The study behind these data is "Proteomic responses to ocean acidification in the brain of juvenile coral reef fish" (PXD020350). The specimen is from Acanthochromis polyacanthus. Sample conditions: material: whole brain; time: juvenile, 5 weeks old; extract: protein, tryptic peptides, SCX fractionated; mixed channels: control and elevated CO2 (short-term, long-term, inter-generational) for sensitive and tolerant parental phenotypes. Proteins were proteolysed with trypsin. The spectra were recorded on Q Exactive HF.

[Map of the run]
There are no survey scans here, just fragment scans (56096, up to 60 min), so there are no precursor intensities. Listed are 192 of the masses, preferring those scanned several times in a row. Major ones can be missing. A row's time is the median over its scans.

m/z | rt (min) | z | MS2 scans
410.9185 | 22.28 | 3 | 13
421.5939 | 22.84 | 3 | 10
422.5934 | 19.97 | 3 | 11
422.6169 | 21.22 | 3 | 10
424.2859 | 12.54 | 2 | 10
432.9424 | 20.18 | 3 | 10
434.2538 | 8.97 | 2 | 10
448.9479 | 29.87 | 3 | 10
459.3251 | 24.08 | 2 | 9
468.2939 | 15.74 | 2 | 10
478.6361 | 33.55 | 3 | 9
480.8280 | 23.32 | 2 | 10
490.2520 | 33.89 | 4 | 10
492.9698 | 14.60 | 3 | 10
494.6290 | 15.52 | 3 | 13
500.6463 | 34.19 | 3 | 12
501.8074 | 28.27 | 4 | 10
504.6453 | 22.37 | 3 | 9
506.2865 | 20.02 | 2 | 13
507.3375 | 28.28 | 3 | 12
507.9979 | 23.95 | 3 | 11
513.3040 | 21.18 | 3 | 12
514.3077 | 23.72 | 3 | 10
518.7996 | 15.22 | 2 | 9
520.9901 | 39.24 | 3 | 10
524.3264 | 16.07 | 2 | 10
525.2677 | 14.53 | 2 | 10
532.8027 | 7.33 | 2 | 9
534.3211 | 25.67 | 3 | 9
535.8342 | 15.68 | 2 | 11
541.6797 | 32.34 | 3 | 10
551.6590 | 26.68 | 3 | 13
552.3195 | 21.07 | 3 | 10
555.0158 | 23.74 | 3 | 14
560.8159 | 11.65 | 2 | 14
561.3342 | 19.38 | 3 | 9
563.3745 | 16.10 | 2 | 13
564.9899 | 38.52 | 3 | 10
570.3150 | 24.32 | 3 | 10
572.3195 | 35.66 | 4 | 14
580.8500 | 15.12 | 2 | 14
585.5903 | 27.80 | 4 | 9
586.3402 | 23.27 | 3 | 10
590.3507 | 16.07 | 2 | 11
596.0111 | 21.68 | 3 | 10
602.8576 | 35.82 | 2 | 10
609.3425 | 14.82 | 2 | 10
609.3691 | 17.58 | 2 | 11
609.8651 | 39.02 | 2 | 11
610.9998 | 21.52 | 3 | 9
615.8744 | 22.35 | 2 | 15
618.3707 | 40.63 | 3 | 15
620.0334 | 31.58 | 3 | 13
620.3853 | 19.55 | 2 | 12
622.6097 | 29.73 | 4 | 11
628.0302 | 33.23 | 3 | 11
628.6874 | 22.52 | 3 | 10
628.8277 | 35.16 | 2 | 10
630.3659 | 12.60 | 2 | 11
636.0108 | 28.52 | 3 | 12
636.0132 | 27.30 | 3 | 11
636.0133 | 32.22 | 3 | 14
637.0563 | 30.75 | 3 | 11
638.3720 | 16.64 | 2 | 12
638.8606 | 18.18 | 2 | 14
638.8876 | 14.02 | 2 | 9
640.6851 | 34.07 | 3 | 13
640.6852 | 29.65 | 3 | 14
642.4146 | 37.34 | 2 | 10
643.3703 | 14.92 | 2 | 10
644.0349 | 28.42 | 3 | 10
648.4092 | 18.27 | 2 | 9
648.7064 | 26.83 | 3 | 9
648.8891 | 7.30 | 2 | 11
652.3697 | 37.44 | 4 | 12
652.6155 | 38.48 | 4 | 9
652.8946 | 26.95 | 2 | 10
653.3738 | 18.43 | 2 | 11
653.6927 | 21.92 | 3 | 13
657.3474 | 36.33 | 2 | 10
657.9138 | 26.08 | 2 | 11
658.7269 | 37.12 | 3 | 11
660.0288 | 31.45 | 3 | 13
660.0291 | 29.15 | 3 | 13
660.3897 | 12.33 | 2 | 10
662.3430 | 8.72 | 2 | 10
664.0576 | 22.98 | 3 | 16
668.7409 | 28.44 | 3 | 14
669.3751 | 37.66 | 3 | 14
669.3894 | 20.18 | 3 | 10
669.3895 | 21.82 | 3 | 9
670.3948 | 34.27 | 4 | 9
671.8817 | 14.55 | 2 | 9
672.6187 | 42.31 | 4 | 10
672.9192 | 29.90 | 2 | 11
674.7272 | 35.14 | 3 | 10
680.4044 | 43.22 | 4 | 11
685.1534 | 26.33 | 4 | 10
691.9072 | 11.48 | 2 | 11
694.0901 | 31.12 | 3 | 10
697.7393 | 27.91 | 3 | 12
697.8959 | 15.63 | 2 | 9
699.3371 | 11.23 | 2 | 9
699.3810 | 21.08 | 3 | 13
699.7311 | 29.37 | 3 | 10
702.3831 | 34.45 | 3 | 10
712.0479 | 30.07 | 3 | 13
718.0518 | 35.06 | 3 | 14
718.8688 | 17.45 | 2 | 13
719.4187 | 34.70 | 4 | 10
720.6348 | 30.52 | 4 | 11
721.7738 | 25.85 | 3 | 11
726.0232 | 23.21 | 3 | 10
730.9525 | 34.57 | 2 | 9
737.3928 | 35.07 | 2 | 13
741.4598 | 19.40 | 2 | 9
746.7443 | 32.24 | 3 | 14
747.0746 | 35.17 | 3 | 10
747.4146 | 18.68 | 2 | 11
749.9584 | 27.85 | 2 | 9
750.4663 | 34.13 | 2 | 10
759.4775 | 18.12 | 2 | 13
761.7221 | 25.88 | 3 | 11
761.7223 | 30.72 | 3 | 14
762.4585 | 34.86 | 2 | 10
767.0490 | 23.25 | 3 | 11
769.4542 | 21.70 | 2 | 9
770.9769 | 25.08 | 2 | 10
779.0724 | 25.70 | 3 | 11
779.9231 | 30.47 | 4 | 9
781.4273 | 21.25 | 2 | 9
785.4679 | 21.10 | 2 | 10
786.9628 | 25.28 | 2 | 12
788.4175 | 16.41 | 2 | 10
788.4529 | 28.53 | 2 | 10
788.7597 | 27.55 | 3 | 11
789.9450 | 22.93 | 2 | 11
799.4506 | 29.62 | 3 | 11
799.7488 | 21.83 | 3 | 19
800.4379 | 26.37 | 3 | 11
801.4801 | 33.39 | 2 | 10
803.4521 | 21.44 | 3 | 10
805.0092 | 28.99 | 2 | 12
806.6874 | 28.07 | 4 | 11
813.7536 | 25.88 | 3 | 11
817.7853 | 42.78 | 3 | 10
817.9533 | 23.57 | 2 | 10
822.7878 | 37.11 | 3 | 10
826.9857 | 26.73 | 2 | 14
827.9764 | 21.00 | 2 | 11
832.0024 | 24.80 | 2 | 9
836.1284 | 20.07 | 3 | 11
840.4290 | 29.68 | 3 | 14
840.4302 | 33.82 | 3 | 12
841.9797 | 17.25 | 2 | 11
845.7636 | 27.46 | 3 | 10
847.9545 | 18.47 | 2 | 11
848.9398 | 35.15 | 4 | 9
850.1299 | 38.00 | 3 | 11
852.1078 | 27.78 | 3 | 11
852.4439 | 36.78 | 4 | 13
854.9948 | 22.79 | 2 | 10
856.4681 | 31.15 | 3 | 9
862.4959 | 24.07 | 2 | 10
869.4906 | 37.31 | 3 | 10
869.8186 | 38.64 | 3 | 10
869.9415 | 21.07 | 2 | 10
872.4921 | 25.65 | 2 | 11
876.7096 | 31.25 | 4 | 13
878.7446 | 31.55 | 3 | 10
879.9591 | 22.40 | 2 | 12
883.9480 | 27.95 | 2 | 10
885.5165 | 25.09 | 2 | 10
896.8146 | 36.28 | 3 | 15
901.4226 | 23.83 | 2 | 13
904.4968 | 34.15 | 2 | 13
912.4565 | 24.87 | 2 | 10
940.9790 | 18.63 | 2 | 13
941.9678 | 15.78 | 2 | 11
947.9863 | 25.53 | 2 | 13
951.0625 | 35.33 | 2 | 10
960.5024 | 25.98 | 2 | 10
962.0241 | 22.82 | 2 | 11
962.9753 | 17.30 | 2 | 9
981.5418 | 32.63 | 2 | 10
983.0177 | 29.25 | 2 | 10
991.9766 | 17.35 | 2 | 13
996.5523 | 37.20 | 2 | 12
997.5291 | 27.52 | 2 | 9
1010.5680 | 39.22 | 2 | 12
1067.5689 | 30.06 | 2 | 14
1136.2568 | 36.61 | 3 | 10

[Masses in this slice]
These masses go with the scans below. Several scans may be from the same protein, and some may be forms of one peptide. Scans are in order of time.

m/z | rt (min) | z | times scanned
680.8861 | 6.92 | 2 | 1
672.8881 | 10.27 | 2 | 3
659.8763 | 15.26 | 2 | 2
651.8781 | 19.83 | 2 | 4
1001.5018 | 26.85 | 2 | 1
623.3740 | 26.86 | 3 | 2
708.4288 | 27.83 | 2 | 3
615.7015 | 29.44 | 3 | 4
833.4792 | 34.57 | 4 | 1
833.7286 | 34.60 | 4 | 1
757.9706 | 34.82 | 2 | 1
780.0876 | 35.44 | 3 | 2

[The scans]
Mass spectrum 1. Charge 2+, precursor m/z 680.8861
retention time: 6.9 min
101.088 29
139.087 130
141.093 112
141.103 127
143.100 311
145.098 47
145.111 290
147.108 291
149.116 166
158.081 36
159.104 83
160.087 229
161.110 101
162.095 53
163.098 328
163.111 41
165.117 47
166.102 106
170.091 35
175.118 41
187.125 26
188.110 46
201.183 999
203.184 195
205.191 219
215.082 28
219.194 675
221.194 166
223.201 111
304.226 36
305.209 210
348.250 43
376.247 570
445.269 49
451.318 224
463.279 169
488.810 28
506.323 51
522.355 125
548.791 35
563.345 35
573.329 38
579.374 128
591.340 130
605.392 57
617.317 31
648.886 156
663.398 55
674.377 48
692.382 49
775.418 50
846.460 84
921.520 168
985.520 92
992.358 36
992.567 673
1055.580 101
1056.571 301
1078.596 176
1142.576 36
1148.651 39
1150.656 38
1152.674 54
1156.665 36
Fragment assignments:
451.318	y1
522.355	y2
985.520	y6
376.247	b1
463.279	b2
591.340	b3
692.382	b4
605.392	y3-CH4SO
921.520	y6-CH4SO
445.269	b2-H2O
573.329	b3-H2O
674.377	b4-H2O
775.418	b5-CH4SO
846.460	b6-CH4SO
348.250	a1
563.345	a3
648.886	parent-CH4SO(2+)
305.209	tag ion
First choice: [iTRAQ8plex]-ASQTM[Oxidation]AK[iTRAQ8plex] (99%)
Source protein: NADH-ubiquinone oxidoreductase 75 kDa subunit, mitochondrial (A0A3Q1FZ46)

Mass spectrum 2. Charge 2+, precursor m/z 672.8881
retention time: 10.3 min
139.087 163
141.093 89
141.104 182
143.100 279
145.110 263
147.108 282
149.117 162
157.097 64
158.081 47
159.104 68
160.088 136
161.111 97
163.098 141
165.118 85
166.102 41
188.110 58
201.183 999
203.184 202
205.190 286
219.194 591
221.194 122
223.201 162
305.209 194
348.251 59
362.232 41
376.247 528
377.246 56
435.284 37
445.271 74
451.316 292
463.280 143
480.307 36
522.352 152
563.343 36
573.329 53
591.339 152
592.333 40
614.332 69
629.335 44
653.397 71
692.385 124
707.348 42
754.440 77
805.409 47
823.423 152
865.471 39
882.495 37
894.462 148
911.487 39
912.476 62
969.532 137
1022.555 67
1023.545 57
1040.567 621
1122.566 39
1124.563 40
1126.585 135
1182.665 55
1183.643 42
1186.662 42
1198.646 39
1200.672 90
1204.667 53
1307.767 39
Relative to scan 1, the neutral mass is about 16.00 Da lighter. The peaks in common include scan 1's b1, b2, b3, b4, y1 and y2. Shifted by that mass: scan 1's y6 to 969.532.
Fragment assignments:
451.316	y1
522.352	y2
653.397	y3
754.440	y4
882.495	y5
969.532	y6
376.247	b1
463.280	b2
591.339	b3
692.385	b4
823.423	b5
894.462	b6
865.471	y5-NH3
445.271	b2-H2O
573.329	b3-H2O
805.409	b5-H2O
348.251	a1
435.284	a2
563.343	a3
305.209	tag ion
First choice: [iTRAQ8plex]-ASQTMAK[iTRAQ8plex] (99%)
Source protein: NADH-ubiquinone oxidoreductase 75 kDa subunit, mitochondrial (A0A3Q1FZ46)

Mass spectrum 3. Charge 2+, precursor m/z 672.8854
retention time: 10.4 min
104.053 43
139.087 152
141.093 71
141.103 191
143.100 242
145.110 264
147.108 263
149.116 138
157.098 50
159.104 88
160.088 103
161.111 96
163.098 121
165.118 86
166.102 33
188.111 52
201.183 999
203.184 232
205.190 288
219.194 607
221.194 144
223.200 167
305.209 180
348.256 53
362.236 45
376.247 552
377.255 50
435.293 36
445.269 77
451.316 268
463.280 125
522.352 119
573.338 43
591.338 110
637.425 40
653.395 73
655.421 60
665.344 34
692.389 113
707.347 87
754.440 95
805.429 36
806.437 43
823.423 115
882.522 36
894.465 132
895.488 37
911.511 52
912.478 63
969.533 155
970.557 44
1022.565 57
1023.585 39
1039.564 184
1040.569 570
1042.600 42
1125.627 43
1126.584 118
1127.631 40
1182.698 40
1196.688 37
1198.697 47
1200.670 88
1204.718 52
The same precursor as scan 2 and at about the same time. The peaks in common include scan 2's b4, b5, b6, y1, y2, y3, y4 and y6.
Fragment assignments:
451.316	y1
522.352	y2
653.395	y3
754.440	y4
969.533	y6
376.247	b1
463.280	b2
591.338	b3
692.389	b4
823.423	b5
894.465	b6
445.269	b2-H2O
348.256	a1
435.293	a2
104.053	Imm-M
305.209	tag ion
First choice: [iTRAQ8plex]-ASQTMAK[iTRAQ8plex] (90%)
Source protein: NADH-ubiquinone oxidoreductase 75 kDa subunit, mitochondrial (A0A3Q1FZ46)

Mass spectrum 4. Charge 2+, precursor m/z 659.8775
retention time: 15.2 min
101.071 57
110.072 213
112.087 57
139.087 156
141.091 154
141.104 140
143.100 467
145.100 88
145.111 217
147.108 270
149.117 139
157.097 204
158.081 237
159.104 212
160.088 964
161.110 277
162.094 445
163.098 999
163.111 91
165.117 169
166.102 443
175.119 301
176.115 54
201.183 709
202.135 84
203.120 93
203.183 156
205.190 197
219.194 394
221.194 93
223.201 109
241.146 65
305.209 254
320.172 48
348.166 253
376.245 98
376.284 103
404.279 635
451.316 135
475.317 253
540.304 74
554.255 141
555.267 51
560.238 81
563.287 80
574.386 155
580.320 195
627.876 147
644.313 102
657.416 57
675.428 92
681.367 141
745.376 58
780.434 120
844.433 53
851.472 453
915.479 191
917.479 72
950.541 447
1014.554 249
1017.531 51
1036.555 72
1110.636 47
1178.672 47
Fragment assignments:
175.119	y1
644.313	y6
745.376	y7
844.433	y8
915.479	y9
404.279	b1
475.317	b2
574.386	b3
675.428	b4
580.320	y6-CH4SO
681.367	y7-CH4SO
780.434	y8-CH4SO
851.472	y9-CH4SO
657.416	b4-H2O
376.284	a1
627.876	parent-CH4SO(2+)
112.087	Imm-R-NH3
305.209	tag ion
First choice: [iTRAQ8plex]-VAVTPPGM[Oxidation]AR (99%)
Source protein: NADH-ubiquinone oxidoreductase 75 kDa subunit, mitochondrial (A0A3Q1FZ46)

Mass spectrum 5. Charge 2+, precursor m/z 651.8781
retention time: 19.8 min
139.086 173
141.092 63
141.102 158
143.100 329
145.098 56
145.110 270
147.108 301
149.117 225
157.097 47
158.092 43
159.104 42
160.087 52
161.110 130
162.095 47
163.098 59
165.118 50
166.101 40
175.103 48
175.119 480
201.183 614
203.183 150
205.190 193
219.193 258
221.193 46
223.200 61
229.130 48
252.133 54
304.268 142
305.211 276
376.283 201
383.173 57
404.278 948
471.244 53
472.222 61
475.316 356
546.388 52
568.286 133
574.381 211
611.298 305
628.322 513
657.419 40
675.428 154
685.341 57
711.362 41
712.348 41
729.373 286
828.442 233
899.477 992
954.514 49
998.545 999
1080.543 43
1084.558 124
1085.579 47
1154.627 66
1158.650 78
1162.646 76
Compared with scan 4, the neutral mass is about 16.00 Da lighter. The peaks in common include scan 4's b1, b2, b3, b4 and y1. Moved by the same mass: that scan's y6 to 628.322, y7 to 729.373, y8 to 828.442, y9 to 899.477.
Fragment assignments:
175.119	y1
628.322	y6
729.373	y7
828.442	y8
899.477	y9
404.278	b1
475.316	b2
574.381	b3
675.428	b4
158.092	y1-NH3
229.130	y2-NH3
611.298	y6-NH3
711.362	y7-H2O
712.348	y7-NH3
657.419	b4-H2O
376.283	a1
546.388	a3
252.133	int(PPG)
383.173	int(PPGM)
305.211	tag ion
First choice: [iTRAQ8plex]-VAVTPPGMAR (99%)
Source protein: NADH-ubiquinone oxidoreductase 75 kDa subunit, mitochondrial (A0A3Q1FZ46)

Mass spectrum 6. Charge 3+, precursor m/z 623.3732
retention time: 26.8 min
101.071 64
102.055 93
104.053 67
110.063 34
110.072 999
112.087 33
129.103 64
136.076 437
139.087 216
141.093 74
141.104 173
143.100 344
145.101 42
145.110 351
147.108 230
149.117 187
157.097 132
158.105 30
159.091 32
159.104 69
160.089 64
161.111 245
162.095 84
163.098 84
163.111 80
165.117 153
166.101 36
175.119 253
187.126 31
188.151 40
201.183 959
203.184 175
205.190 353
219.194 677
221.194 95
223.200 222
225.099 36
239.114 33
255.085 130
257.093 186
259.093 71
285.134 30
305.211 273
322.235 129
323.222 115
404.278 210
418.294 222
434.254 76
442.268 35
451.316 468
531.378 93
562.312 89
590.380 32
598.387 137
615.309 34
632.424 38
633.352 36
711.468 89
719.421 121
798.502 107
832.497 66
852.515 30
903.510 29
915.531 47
Fragment assignments:
451.316	y1
598.387	y2
711.468	y3
798.502	y4
404.278	b1
590.380	b3
719.421	b4
832.497	b5
915.531	b6-H2O
102.055	Imm-E
110.072	Imm-H
305.211	tag ion
First choice: [iTRAQ8plex]-VSVELTHSLFK[iTRAQ8plex] (99%)
Source protein: Junction plakoglobin a (A0A3Q1G9L0)

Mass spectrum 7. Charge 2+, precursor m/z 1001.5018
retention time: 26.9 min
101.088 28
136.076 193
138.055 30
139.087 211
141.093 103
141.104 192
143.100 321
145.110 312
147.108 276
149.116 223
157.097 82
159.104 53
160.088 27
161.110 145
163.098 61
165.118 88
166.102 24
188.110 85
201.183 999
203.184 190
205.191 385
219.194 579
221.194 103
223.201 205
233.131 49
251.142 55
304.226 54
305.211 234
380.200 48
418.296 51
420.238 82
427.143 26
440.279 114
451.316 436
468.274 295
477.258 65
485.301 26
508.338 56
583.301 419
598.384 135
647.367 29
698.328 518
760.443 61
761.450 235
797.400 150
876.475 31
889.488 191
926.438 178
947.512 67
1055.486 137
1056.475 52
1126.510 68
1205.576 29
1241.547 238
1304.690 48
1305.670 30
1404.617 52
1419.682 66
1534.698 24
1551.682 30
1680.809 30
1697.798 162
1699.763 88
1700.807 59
Fragment assignments:
451.316	y1
598.384	y2
761.450	y3
876.475	y4
947.512	y5
1205.576	y7
1304.690	y8
1419.682	y9
1534.698	y10
468.274	b1
583.301	b2
698.328	b3
797.400	b4
926.438	b5
1055.486	b6
1126.510	b7
1241.547	b8
1404.617	b9
1551.682	b10
440.279	a1
136.076	Imm-Y
305.211	tag ion
First choice: [iTRAQ8plex]-YDDVEEAN[Deamidated]YFK[iTRAQ8plex] (99%)
Source protein: NADH-ubiquinone oxidoreductase 75 kDa subunit, mitochondrial (A0A3Q1FZ46)

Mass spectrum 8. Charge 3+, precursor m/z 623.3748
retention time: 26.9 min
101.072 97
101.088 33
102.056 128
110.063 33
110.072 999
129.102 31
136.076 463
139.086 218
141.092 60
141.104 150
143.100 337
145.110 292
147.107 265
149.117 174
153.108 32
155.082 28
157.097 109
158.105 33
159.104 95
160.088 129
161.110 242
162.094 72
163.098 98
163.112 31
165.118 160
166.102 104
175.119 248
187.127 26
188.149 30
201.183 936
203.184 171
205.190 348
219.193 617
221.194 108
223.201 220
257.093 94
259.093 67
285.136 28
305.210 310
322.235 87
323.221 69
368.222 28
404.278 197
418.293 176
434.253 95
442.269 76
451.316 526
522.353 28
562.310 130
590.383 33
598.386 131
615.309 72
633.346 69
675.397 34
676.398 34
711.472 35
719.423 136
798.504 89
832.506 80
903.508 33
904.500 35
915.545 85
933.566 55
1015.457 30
Same precursor as scan 6 and at about the same time. Shared peaks include scan 6's b1, b3, b4, b5, y1, y2, y3 and y4.
Fragment assignments:
451.316	y1
598.386	y2
711.472	y3
798.504	y4
404.278	b1
590.383	b3
719.423	b4
832.506	b5
933.566	b6
915.545	b6-H2O
102.056	Imm-E
110.072	Imm-H
305.210	tag ion
First choice: [iTRAQ8plex]-VSVELTHSLFK[iTRAQ8plex] (99%)
Source protein: Junction plakoglobin a (A0A3Q1G9L0)

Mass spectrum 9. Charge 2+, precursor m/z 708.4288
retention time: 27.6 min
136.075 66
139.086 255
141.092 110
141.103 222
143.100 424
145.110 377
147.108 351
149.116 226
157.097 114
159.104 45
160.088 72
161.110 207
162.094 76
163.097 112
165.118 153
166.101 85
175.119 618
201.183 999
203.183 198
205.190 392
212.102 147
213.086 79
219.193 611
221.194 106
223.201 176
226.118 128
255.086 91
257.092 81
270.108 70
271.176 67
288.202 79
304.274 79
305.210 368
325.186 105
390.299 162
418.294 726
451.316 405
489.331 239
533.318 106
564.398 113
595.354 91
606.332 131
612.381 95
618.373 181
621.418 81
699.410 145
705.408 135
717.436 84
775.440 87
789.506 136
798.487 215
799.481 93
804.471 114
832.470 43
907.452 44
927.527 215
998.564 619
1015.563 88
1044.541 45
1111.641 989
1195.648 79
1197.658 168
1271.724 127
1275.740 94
Fragment assignments:
175.119	y1
288.202	y2
612.381	y5
699.410	y6
798.487	y7
927.527	y8
998.564	y9
418.294	b1
489.331	b2
618.373	b3
717.436	b4
804.471	b5
1015.563	b7
271.176	y2-NH3
595.354	y5-NH3
1111.641	b8-NH3
390.299	a1
325.186	int(PNL)
305.210	tag ion
First choice: [iTRAQ8plex]-LAEVSPNLIR (99%)
Source protein: NADH-ubiquinone oxidoreductase 75 kDa subunit, mitochondrial (A0A3Q1FZ46)

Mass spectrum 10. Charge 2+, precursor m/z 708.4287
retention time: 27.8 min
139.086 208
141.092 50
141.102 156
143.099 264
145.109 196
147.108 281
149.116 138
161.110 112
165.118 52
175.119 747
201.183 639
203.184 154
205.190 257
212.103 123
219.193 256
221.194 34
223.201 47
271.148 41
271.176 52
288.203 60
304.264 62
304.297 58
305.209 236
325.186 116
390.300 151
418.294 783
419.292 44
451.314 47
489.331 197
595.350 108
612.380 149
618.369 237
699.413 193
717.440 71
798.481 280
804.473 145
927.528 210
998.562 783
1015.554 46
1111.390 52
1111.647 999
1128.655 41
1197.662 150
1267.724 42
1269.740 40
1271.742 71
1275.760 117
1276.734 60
Same precursor as scan 9 and at about the same time. Shared peaks include that scan's b7, y1, y2, y5, y6, y7, y8 and y9.
Fragment assignments:
175.119	y1
288.203	y2
612.380	y5
699.413	y6
798.481	y7
927.528	y8
998.562	y9
418.294	b1
489.331	b2
618.369	b3
717.440	b4
804.473	b5
1015.554	b7
1128.655	b8
271.176	y2-NH3
595.350	y5-NH3
390.300	a1
212.103	int(PN)
325.186	int(PNL)
305.209	tag ion
First choice: [iTRAQ8plex]-LAEVSPNLIR (99%)
Source protein: NADH-ubiquinone oxidoreductase 75 kDa subunit, mitochondrial (A0A3Q1FZ46)

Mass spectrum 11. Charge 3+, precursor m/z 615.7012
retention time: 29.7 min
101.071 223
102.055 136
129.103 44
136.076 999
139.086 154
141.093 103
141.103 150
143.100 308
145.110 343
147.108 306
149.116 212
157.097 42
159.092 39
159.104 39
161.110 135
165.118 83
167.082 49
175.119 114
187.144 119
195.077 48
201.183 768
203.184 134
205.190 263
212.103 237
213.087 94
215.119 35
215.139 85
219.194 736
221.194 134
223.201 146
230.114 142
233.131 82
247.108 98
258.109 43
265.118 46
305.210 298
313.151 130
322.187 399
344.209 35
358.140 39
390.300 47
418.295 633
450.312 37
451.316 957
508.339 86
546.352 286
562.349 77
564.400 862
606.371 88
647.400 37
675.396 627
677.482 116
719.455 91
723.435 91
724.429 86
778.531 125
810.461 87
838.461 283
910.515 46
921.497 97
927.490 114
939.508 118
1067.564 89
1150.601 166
Fragment assignments: none made
First choice: unidentified

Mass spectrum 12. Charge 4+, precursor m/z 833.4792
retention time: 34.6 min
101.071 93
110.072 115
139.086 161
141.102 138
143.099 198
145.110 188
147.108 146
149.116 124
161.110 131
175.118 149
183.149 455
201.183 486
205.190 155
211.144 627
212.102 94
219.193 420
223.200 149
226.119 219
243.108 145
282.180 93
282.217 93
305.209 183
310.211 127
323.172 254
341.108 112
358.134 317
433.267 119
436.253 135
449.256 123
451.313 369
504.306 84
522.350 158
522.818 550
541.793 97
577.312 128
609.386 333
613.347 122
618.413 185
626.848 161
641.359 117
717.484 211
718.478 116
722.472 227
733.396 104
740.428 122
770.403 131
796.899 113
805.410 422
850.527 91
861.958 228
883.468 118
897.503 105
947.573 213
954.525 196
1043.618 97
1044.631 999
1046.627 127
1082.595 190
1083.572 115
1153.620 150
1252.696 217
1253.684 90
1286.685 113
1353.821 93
Fragment assignments:
451.313	y1
522.350	y2
609.386	y3
722.472	y4
850.527	y5
947.573	y6
1044.631	y7
522.818	y7(2+)
1353.821	y10
433.267	b1
504.306	b2
641.359	b3
770.403	b4
954.525	b6
1082.595	b7
541.793	b7(2+)
1153.620	b8
577.312	b8(2+)
1252.696	b9
626.848	b9(2+)
805.410	b12(2+)
861.958	b13(2+)
796.899	b12-NH3(2+)
183.149	int(PL-CO)
211.144	int(PL)
226.119	int(PQ)
243.108	int(NQ)
282.180	int(APL)
310.211	int(PLV)
323.172	int(PPQ)
358.134	int(NQD)
436.253	int(PPQL)
101.071	Imm-Q
110.072	Imm-H
305.209	tag ion
First choice: [iTRAQ8plex]-QAHELAQAVNQDLIAAPLVPPQLSAK[iTRAQ8plex] (99%)
Source protein: NADH-ubiquinone oxidoreductase 75 kDa subunit, mitochondrial (A0A3Q1FZ46)

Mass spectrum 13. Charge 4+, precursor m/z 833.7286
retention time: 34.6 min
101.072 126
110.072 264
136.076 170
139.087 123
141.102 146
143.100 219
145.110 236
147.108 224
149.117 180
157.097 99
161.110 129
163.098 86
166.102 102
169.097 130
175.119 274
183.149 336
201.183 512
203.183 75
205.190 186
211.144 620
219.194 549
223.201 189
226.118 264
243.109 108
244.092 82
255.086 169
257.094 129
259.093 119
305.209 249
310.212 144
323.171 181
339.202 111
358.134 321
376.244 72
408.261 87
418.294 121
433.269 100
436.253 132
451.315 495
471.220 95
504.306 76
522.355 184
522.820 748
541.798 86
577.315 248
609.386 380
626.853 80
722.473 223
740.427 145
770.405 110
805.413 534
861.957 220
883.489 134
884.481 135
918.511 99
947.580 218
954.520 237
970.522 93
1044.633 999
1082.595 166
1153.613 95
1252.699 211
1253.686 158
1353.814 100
Fragment assignments:
451.315	y1
522.355	y2
609.386	y3
722.473	y4
947.580	y6
1044.633	y7
522.820	y7(2+)
1353.814	y10
433.269	b1
504.306	b2
770.405	b4
883.489	b5
954.520	b6
1082.595	b7
541.798	b7(2+)
1153.613	b8
577.315	b8(2+)
1252.699	b9
626.853	b9(2+)
805.413	b12(2+)
861.957	b13(2+)
918.511	b14(2+)
141.102	int(AP-CO)
169.097	int(AP)
183.149	int(PL-CO)
211.144	int(PL)
226.118	int(PQ)
243.109	int(NQ)
244.092	int(QD)
310.212	int(PLV)
323.171	int(PPQ)
339.202	int(PQL)
358.134	int(NQD)
436.253	int(PPQL)
471.220	int(NQDL)
101.072	Imm-Q
110.072	Imm-H
First choice: [iTRAQ8plex]-QAHELAQAVNQDLIAAPLVPPQLSAK[iTRAQ8plex] as its M+1 isotope (99%)
Source protein: NADH-ubiquinone oxidoreductase 75 kDa subunit, mitochondrial (A0A3Q1FZ46)

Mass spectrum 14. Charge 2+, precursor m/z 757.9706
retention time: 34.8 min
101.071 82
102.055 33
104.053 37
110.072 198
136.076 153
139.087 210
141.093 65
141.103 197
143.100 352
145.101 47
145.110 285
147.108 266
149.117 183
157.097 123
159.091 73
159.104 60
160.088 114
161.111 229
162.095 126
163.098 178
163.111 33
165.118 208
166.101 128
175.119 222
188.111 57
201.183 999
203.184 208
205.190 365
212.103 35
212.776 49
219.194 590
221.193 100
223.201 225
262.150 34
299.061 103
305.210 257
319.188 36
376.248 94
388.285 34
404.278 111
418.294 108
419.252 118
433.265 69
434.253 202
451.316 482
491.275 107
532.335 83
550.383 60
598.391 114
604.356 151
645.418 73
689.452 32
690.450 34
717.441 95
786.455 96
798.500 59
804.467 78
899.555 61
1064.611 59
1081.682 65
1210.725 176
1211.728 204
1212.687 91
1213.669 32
Fragment assignments:
451.316	y1
598.391	y2
798.500	y4
1081.682	y7
434.253	b1
491.275	b2
604.356	b3
717.441	b4
804.467	b5
1064.611	b7
532.335	y7-H2O(2+)
786.455	b5-H2O
899.555	b6-H2O
102.055	Imm-E
305.210	tag ion
First choice: [iTRAQ8plex]-EGLLSIFK[iTRAQ8plex] (99%)
Source protein: Junction plakoglobin a (A0A3Q1G9L0)

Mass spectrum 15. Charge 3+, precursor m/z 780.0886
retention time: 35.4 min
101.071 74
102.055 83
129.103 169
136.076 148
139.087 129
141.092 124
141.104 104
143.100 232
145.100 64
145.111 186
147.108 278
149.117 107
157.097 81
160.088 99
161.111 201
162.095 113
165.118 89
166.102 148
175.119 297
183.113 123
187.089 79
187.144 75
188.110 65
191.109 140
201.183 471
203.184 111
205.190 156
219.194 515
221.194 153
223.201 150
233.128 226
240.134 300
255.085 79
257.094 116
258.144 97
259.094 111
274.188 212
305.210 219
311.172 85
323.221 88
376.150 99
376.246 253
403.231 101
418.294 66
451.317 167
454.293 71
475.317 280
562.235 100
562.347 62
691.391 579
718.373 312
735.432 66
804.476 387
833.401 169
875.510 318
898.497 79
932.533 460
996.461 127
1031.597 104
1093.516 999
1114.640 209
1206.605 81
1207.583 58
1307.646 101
Fragment assignments:
175.119	y1
274.188	y2
403.231	y3
718.373	y6
833.401	y7
996.461	y8
1093.516	y9
1206.605	y10
1307.646	y11
376.246	b1
475.317	b2
562.347	b3
691.391	b4
804.476	b5
875.510	b6
932.533	b7
1031.597	b8
1114.640	b9-H2O
129.103	int(GV-CO)
157.097	int(GV)
240.134	int(GVT-H2O)
258.144	int(GVT)
259.094	int(EE)
376.150	int(PYD)
102.055	Imm-E
136.076	Imm-Y
305.210	tag ion
First choice: [iTRAQ8plex]-AVSELAGVTLPYDSVEEVR (99%)
Source protein: NADH-ubiquinone oxidoreductase 75 kDa subunit, mitochondrial (A0A3Q1FZ46)

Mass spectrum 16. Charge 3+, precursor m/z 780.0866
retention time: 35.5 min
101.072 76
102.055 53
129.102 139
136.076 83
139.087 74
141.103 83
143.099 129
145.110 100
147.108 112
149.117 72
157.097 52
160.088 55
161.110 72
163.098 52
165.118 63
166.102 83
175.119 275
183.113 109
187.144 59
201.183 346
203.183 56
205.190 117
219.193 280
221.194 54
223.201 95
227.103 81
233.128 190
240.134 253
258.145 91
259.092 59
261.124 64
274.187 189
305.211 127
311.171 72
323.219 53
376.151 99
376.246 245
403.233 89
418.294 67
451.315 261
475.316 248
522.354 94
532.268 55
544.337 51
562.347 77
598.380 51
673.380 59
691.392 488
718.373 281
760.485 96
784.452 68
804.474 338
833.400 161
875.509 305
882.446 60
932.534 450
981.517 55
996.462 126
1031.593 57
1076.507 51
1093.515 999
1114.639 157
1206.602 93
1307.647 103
The same precursor as scan 15 and at about the same time. Recurring here: that scan's y2, y3, y6, y7, y8, y9, y10 and y11.
Fragment assignments:
175.119	y1
274.187	y2
403.233	y3
532.268	y4
718.373	y6
833.400	y7
996.462	y8
1093.515	y9
1206.602	y10
1307.647	y11
376.246	b1
475.316	b2
562.347	b3
691.392	b4
804.474	b5
875.509	b6
932.534	b7
1031.593	b8
544.337	b3-H2O
673.380	b4-H2O
1114.639	b9-H2O
129.102	int(GV-CO)
157.097	int(GV)
233.128	int(PY-CO)
240.134	int(GVT-H2O)
258.145	int(GVT)
259.092	int(EE)
261.124	int(PY)
376.151	int(PYD)
102.055	Imm-E
136.076	Imm-Y
305.211	tag ion
First choice: [iTRAQ8plex]-AVSELAGVTLPYDSVEEVR (99%)
Source protein: NADH-ubiquinone oxidoreductase 75 kDa subunit, mitochondrial (A0A3Q1FZ46)

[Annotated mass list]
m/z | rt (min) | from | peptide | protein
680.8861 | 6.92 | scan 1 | [iTRAQ8plex]-ASQTM[Oxidation]AK[iTRAQ8plex] | NADH-ubiquinone oxidoreductase 75 kDa subunit, mitochondrial (A0A3Q1FZ46)
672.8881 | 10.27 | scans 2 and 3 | [iTRAQ8plex]-ASQTMAK[iTRAQ8plex] | NADH-ubiquinone oxidoreductase 75 kDa subunit, mitochondrial (A0A3Q1FZ46)
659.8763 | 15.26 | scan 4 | [iTRAQ8plex]-VAVTPPGM[Oxidation]AR | NADH-ubiquinone oxidoreductase 75 kDa subunit, mitochondrial (A0A3Q1FZ46)
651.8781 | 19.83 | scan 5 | [iTRAQ8plex]-VAVTPPGMAR | NADH-ubiquinone oxidoreductase 75 kDa subunit, mitochondrial (A0A3Q1FZ46)
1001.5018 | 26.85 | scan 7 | [iTRAQ8plex]-YDDVEEAN[Deamidated]YFK[iTRAQ8plex] | NADH-ubiquinone oxidoreductase 75 kDa subunit, mitochondrial (A0A3Q1FZ46)
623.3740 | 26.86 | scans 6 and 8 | [iTRAQ8plex]-VSVELTHSLFK[iTRAQ8plex] | Junction plakoglobin a (A0A3Q1G9L0)
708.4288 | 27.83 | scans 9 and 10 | [iTRAQ8plex]-LAEVSPNLIR | NADH-ubiquinone oxidoreductase 75 kDa subunit, mitochondrial (A0A3Q1FZ46)
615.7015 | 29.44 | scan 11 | unknown | -
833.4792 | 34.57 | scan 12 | [iTRAQ8plex]-QAHELAQAVNQDLIAAPLVPPQLSAK[iTRAQ8plex] | NADH-ubiquinone oxidoreductase 75 kDa subunit, mitochondrial (A0A3Q1FZ46)
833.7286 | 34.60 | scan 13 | [iTRAQ8plex]-QAHELAQAVNQDLIAAPLVPPQLSAK[iTRAQ8plex] as its M+1 isotope | NADH-ubiquinone oxidoreductase 75 kDa subunit, mitochondrial (A0A3Q1FZ46)
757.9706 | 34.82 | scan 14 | [iTRAQ8plex]-EGLLSIFK[iTRAQ8plex] | Junction plakoglobin a (A0A3Q1G9L0)
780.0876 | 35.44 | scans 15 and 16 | [iTRAQ8plex]-AVSELAGVTLPYDSVEEVR | NADH-ubiquinone oxidoreductase 75 kDa subunit, mitochondrial (A0A3Q1FZ46)

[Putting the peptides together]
- Scans 1, 2, 3, 4, 5, 7, 9, 10, 12, 13, 15 and 16: 6 peptides of NADH-ubiquinone oxidoreductase 75 kDa subunit, mitochondrial (A0A3Q1FZ46). These scans cover residues 612-621, 629-647, 650-696 and 707-713 of its 731 residues.
- Scans 6, 8 and 14: 2 peptides of Junction plakoglobin a (A0A3Q1G9L0). These scans cover residues 205-212 and 651-661 of its 727 residues.